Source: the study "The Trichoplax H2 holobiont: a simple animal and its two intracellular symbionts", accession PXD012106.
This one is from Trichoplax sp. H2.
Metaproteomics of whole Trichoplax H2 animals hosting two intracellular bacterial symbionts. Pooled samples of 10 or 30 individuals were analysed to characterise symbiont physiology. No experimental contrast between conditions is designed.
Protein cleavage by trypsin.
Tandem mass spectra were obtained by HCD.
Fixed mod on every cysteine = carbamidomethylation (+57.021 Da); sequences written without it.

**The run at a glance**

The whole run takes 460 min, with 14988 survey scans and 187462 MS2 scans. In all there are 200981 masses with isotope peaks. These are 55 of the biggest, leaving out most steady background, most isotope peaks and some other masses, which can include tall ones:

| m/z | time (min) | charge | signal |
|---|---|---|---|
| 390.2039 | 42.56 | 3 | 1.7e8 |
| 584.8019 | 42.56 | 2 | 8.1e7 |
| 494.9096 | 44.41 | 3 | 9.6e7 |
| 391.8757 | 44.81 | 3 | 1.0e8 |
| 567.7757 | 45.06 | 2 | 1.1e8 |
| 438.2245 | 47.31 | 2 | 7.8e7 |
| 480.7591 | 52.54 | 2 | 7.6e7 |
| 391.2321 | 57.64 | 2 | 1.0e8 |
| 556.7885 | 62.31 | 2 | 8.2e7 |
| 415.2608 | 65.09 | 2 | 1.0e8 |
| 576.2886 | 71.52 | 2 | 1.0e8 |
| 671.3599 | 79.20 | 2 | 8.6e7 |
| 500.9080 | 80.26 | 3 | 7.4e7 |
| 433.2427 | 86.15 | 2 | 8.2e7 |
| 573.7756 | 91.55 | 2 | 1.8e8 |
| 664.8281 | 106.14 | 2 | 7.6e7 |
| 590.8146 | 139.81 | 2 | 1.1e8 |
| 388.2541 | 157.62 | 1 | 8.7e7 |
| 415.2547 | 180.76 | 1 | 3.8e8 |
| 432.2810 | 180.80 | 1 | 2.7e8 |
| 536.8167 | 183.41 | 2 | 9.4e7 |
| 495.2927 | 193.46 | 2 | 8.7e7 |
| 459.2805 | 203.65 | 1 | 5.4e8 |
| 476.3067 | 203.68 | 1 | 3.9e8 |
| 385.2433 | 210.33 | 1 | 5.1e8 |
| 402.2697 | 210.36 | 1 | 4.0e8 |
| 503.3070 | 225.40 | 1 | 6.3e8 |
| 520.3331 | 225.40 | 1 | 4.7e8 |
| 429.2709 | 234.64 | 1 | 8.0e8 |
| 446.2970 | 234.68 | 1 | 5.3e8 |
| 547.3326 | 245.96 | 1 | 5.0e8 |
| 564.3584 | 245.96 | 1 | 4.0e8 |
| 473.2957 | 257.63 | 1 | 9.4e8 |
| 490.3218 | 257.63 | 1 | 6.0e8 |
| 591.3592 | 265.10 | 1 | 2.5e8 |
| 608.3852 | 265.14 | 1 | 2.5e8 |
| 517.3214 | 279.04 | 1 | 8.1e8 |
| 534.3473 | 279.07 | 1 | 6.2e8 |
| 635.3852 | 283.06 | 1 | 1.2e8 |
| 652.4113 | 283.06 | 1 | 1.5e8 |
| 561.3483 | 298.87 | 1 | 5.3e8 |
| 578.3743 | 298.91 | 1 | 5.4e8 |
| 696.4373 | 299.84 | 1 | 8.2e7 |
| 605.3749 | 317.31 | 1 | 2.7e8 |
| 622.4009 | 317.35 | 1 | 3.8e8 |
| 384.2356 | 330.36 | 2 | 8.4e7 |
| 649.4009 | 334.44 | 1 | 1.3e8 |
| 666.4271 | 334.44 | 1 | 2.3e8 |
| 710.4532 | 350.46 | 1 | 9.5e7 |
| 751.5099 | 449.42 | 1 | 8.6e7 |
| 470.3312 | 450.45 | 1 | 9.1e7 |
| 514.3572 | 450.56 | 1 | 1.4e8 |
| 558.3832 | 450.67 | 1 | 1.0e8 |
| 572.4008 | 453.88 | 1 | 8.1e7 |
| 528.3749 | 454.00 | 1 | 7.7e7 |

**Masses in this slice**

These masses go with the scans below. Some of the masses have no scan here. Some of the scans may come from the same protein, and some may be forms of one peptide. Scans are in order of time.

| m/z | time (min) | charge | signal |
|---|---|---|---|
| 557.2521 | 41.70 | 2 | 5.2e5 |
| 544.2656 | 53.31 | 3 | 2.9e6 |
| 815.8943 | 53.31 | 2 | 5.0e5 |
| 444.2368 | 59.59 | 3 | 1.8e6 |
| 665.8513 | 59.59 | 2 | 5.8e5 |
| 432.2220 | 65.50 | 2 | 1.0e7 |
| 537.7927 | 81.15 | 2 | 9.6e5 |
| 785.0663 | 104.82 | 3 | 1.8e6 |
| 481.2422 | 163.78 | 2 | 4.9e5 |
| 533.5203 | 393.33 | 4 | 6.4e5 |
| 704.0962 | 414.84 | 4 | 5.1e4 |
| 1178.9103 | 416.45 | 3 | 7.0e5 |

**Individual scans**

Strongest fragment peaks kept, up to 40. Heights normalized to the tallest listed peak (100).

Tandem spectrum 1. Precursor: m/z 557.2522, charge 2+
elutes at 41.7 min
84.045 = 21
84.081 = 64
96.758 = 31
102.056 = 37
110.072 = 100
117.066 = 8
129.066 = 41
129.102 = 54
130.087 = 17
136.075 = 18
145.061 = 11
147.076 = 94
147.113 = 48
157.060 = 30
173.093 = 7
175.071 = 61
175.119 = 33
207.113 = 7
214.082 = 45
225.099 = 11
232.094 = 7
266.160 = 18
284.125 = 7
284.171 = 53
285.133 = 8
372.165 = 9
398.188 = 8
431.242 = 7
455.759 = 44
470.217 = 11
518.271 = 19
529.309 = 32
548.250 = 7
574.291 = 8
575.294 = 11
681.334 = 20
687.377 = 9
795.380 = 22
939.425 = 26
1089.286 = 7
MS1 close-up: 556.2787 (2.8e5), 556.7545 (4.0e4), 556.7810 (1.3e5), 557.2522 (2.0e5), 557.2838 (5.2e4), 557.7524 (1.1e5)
Candidates:
- SSGSNYSFHK (99%)
From: ADF-H domain-containing protein (TRIADDRAFT_31115, B3S8G4, Trichoplax adhaerens)
Marked peaks: 147.113 = y1 | 284.171 = y2 | 431.242 = y3 | 518.271 = y4 | 681.334 = y5 | 795.380 = y6 | 398.188 = y6(2+) | 939.425 = y8 | 470.217 = y8(2+) | 175.071 = b2 | 232.094 = b3 | 129.102 = y1-H2O | 130.087 = y1-NH3 | 266.160 = y2-H2O | 157.060 = b2-H2O | 214.082 = b3-H2O | 147.076 = a2 | 548.250 = p-H2O(2+) | 117.066 = internal-SG-CO | 145.061 = internal-SG | 285.133 = internal-FH | 372.165 = internal-SFH | 84.081 = Imm-K-NH3 | 110.072 = Imm-H | 136.075 = Imm-Y

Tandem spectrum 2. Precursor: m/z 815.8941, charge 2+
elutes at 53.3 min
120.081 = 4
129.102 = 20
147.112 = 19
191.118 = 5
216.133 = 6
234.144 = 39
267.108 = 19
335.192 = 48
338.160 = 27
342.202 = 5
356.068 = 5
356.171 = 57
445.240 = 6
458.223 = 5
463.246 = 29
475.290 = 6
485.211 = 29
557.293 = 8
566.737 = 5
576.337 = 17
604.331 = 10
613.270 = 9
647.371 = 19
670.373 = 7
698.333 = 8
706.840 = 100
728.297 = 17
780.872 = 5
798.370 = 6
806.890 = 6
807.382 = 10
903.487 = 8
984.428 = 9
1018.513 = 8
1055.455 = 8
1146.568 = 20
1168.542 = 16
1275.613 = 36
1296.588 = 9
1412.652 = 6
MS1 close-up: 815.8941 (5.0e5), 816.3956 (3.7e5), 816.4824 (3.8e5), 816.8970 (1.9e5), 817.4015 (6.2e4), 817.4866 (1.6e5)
Candidates:
- AFHEQDQQALQTSK (99%)
From: ADF-H domain-containing protein (TRIADDRAFT_31115, B3S8G4, Trichoplax adhaerens)
Marked peaks: 147.112 = y1 | 234.144 = y2 | 335.192 = y3 | 463.246 = y4 | 576.337 = y5 | 647.371 = y6 | 903.487 = y8 | 1018.513 = y9 | 1146.568 = y10 | 1275.613 = y11 | 706.840 = y12(2+) | 356.171 = b3 | 485.211 = b4 | 613.270 = b5 | 728.297 = b6 | 1055.455 = b9 | 1168.542 = b10 | 1296.588 = b11 | 129.102 = y1-H2O | 216.133 = y2-H2O | 445.240 = y4-H2O | 698.333 = y12-NH3(2+) | 338.160 = b3-H2O | 191.118 = a2 | 806.890 = p-H2O(2+) | 807.382 = p-NH3(2+) | 267.108 = internal-HE | 120.081 = Imm-F

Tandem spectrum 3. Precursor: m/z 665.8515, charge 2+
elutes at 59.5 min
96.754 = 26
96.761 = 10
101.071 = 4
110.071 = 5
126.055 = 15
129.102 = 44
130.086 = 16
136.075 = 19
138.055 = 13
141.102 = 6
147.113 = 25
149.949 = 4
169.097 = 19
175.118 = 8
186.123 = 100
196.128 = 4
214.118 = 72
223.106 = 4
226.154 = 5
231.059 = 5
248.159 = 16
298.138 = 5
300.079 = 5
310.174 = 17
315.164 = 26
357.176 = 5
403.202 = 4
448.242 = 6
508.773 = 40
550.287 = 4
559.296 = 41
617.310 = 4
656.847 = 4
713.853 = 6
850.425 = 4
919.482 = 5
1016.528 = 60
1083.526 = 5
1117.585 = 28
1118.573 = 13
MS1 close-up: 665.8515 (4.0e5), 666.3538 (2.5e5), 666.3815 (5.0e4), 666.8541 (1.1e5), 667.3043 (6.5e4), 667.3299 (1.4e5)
Candidates:
- NVTPSLRDEATK (99%)
From: ADF-H domain-containing protein (TRIADDRAFT_31115, B3S8G4, Trichoplax adhaerens)
Marked peaks: 147.113 = y1 | 248.159 = y2 | 448.242 = y4 | 919.482 = y8 | 1016.528 = y9 | 508.773 = y9(2+) | 1117.585 = y10 | 559.296 = y10(2+) | 214.118 = b2 | 315.164 = b3 | 1083.526 = b10 | 129.102 = y1-H2O | 130.086 = y1-NH3 | 550.287 = y10-H2O(2+) | 298.138 = b3-NH3 | 186.123 = a2 | 656.847 = p-H2O(2+)

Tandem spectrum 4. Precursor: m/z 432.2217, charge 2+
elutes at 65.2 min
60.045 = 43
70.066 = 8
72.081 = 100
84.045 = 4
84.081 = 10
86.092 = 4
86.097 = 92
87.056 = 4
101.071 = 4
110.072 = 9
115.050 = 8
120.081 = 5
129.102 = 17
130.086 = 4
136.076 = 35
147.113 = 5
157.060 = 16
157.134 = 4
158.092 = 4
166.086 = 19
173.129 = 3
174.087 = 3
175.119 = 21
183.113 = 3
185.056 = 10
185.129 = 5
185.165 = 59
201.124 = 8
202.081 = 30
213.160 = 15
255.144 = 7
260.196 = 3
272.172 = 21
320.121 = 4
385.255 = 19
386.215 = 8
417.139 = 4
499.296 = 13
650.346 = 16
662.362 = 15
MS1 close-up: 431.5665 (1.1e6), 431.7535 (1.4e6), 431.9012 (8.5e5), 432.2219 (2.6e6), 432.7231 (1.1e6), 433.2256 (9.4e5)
Candidates: no confident match

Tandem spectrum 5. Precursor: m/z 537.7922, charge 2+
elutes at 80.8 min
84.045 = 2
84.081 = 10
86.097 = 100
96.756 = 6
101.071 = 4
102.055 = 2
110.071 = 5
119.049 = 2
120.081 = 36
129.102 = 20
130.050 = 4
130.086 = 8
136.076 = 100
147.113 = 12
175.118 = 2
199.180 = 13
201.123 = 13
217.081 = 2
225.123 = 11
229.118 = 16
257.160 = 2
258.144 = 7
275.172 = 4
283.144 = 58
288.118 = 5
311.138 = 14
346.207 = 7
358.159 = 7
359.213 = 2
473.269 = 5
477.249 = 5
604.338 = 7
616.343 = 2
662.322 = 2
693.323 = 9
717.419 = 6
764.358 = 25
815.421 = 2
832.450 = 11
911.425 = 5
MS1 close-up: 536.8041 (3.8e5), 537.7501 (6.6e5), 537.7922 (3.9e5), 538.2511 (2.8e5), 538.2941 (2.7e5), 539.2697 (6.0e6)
Candidates:
- (+42.01)-SIDLNTNKK (99%)
From: ADF-H domain-containing protein (TRIADDRAFT_31115, B3S8G4, Trichoplax adhaerens)
Marked peaks: 147.113 = y1 | 604.338 = y5 | 717.419 = y6 | 359.213 = y6(2+) | 832.450 = y7 | 473.269 = y8(2+) | 130.050 = b1 | 358.159 = b3 | 129.102 = y1-H2O | 130.086 = y1-NH3 | 815.421 = y7-NH3 | 225.123 = b2-H2O | 102.055 = a1 | 84.081 = Imm-K-NH3 | 86.097 = Imm-L/I
Likely co-fragmented peptide: YFASEMAQK (2+), giving 275.172 = y2 | 311.138 = b2 | 346.207 = y3 | 477.249 = y4 | 693.323 = y6 | 764.358 = y7 | 911.425 = y8

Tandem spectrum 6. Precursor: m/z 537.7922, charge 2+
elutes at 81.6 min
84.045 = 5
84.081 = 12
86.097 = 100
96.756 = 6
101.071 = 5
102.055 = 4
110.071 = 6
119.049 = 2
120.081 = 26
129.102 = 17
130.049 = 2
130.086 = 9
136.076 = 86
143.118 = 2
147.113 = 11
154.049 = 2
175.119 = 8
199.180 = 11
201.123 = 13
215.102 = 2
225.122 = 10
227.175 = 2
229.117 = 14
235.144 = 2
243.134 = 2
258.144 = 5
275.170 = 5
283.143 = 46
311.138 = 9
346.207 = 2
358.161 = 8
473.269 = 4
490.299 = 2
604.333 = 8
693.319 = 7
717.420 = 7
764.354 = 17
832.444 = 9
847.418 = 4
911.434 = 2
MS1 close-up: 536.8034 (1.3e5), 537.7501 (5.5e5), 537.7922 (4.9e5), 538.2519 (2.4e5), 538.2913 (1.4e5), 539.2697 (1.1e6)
The same precursor as scan 5. The peaks in common include that scan's b1, b3, y1, y5, y6, y7 and y8(2+).
Candidates:
- (+42.01)-SIDLNTNKK (99%)
From: ADF-H domain-containing protein (TRIADDRAFT_31115, B3S8G4, Trichoplax adhaerens)
Marked peaks: 147.113 = y1 | 490.299 = y4 | 604.333 = y5 | 717.420 = y6 | 832.444 = y7 | 473.269 = y8(2+) | 130.049 = b1 | 243.134 = b2 | 358.161 = b3 | 129.102 = y1-H2O | 130.086 = y1-NH3 | 225.122 = b2-H2O | 911.434 = b8-NH3 | 102.055 = a1 | 84.081 = Imm-K-NH3 | 86.097 = Imm-L/I

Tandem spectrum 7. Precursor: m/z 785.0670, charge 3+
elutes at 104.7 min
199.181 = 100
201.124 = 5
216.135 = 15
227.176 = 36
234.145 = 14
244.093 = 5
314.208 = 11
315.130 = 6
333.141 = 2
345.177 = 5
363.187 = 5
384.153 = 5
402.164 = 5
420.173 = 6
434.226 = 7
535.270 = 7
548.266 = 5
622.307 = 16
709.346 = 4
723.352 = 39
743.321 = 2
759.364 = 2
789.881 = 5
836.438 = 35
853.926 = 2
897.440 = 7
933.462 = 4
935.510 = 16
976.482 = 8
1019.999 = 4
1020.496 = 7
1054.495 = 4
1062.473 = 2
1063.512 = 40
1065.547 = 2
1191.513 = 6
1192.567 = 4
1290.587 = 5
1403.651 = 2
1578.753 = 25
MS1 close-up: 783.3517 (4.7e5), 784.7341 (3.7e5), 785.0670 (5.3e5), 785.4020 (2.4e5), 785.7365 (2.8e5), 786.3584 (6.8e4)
Candidates:
- LISSSASKPSSDQEVITSTAESK picked at isotope +1 (99%)
From: ADF-H domain-containing protein (TRIADDRAFT_31115, B3S8G4, Trichoplax adhaerens)
Marked peaks: 234.145 = y2 | 363.187 = y3 | 434.226 = y4 | 535.270 = y5 | 622.307 = y6 | 723.352 = y7 | 836.438 = y8 | 935.510 = y9 | 1578.753 = y15 | 789.881 = y15(2+) | 853.926 = y16(2+) | 897.440 = y17(2+) | 976.482 = y19(2+) | 1019.999 = y20(2+) | 1063.512 = y21(2+) | 227.176 = b2 | 314.208 = b3 | 709.346 = b14(2+) | 216.135 = y2-H2O | 345.177 = y3-H2O | 1054.495 = y21-H2O(2+) | 199.181 = a2 | 201.124 = internal-IS | 244.093 = internal-DQ | 333.141 = internal-SSSA | 1020.496 = y20(2+) 13C

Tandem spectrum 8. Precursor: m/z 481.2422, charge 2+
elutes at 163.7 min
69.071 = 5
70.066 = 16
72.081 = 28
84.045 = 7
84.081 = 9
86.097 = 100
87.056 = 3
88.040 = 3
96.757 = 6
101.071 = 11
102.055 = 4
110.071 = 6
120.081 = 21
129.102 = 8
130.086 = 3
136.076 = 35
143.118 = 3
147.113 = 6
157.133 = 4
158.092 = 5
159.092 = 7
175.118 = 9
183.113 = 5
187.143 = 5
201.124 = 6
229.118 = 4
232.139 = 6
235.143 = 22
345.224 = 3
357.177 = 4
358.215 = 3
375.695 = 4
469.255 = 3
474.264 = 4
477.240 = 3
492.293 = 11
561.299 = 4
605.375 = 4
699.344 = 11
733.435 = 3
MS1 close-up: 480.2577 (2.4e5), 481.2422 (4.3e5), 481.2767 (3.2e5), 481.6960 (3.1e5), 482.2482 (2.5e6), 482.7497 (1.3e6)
Candidates: no reliable match
A peptide near this m/z would explain some peaks: IDQIFIGR (2+), giving 175.118 = y1 | 229.118 = b2 | 232.139 = y2 | 345.224 = y3 | 357.177 = b3 | 492.293 = y4 | 605.375 = y5 | 733.435 = y6

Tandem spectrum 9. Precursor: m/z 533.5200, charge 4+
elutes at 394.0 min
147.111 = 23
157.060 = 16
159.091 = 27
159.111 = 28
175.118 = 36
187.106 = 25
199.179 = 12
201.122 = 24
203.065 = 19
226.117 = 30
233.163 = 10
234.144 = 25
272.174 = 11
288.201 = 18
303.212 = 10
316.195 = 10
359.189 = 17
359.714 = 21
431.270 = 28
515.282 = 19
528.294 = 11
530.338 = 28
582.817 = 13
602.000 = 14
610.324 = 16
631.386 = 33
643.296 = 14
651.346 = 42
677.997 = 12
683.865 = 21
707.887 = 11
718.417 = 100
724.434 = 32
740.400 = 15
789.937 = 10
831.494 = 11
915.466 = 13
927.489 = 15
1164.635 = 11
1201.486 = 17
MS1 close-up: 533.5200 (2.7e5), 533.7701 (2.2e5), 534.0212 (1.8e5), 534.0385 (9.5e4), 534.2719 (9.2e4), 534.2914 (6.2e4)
Candidates: none found

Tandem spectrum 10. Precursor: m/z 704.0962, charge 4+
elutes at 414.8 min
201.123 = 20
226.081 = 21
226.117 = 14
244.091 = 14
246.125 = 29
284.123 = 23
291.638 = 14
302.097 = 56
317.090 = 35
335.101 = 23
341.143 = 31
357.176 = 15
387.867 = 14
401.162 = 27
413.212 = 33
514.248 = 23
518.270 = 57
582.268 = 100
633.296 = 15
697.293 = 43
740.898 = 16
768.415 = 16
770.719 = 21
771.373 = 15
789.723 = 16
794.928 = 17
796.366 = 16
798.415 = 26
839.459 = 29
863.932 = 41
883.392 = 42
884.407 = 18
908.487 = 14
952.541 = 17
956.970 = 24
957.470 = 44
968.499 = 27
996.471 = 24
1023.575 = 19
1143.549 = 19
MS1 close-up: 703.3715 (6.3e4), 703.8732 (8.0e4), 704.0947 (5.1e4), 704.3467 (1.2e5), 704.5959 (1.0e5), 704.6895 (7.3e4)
Candidates:
- SSCIGPGELWMDVDDKAIAELIHEK (90%)
From: Insulin receptor substrate 1 (TRIADDRAFT_28050, B3S138, Trichoplax adhaerens)
Marked peaks: 413.212 = y3 | 768.415 = y6 | 839.459 = y7 | 952.541 = y8 | 1023.575 = y9 | 740.898 = y13(2+) | 798.415 = y14(2+) | 863.932 = y15(2+) | 956.970 = y16(2+) | 335.101 = b3 | 317.090 = b3-H2O | 883.392 = b9-H2O | 284.123 = internal-PGE | 341.143 = internal-GPGE | 957.470 = y16(2+) 13C

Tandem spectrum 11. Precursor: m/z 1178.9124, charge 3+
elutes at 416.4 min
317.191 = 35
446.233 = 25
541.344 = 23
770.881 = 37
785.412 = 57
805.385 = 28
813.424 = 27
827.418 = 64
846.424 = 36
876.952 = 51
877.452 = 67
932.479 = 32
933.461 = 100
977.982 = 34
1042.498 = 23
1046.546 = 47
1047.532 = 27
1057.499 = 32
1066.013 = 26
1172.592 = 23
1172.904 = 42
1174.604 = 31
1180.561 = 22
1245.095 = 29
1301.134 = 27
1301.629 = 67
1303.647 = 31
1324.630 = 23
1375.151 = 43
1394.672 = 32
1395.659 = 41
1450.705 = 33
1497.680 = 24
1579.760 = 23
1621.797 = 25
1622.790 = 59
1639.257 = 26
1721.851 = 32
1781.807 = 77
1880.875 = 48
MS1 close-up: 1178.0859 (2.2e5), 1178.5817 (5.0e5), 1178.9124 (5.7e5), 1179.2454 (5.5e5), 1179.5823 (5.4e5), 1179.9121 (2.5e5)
Candidates:
- KKANVEDFPTCIHLVSDEFEQLSSEALEAAR picked at isotope +1 (99%)
From: Ribosomal protein L10e/L16 domain-containing protein (TRIADDRAFT_63086, B3RMZ0, Trichoplax adhaerens)
Marked peaks: 317.191 = y3 | 446.233 = y4 | 846.424 = y8 | 933.461 = y9 | 1046.546 = y10 | 1174.604 = y11 | 1303.647 = y12 | 1450.705 = y13 | 1579.760 = y14 | 1781.807 = y16 | 1880.875 = y17 | 1066.013 = y19(2+) | 1301.629 = y23(2+) | 1375.151 = y24(2+) | 1639.257 = y29(2+) | 541.344 = b5 | 785.412 = b7 | 932.479 = b8 | 770.881 = b13(2+) | 827.418 = b14(2+) | 876.952 = b15(2+) | 977.982 = b17(2+) | 1042.498 = b18(2+) | 1180.561 = b20(2+) | 1301.134 = b22(2+) | 1057.499 = y19-NH3(2+) | 1172.904 = p-NH3(3+) | 877.452 = b15(2+) 13C

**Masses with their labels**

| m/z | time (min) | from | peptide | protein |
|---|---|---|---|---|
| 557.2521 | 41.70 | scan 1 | SSGSNYSFHK | ADF-H domain-containing protein (B3S8G4) |
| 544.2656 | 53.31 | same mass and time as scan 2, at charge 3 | AFHEQDQQALQTSK | ADF-H domain-containing protein (B3S8G4) |
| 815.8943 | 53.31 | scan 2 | AFHEQDQQALQTSK | ADF-H domain-containing protein (B3S8G4) |
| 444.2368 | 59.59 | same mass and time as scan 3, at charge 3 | NVTPSLRDEATK | ADF-H domain-containing protein (B3S8G4) |
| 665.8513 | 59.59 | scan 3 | NVTPSLRDEATK | ADF-H domain-containing protein (B3S8G4) |
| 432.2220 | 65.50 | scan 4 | unknown | - |
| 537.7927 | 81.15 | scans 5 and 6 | (+42.01)-SIDLNTNKK | ADF-H domain-containing protein (B3S8G4) |
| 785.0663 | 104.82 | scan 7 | LISSSASKPSSDQEVITSTAESK picked at isotope +1 | ADF-H domain-containing protein (B3S8G4) |
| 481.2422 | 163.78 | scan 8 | unknown | - |
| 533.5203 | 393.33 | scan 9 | unknown | - |
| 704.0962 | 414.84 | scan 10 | SSCIGPGELWMDVDDKAIAELIHEK | Insulin receptor substrate 1 (B3S138) |
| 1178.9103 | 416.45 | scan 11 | KKANVEDFPTCIHLVSDEFEQLSSEALEAAR picked at isotope +1 | Ribosomal protein L10e/L16 domain-containing protein (B3RMZ0) |

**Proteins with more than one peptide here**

- Scans 1, 2, 3, 5, 6 and 7: 5 peptides of ADF-H domain-containing protein (TRIADDRAFT_31115, B3S8G4, Trichoplax adhaerens). These scans cover residues 2-10, 135-144, 248-282 and 295-308 of its 469 residues.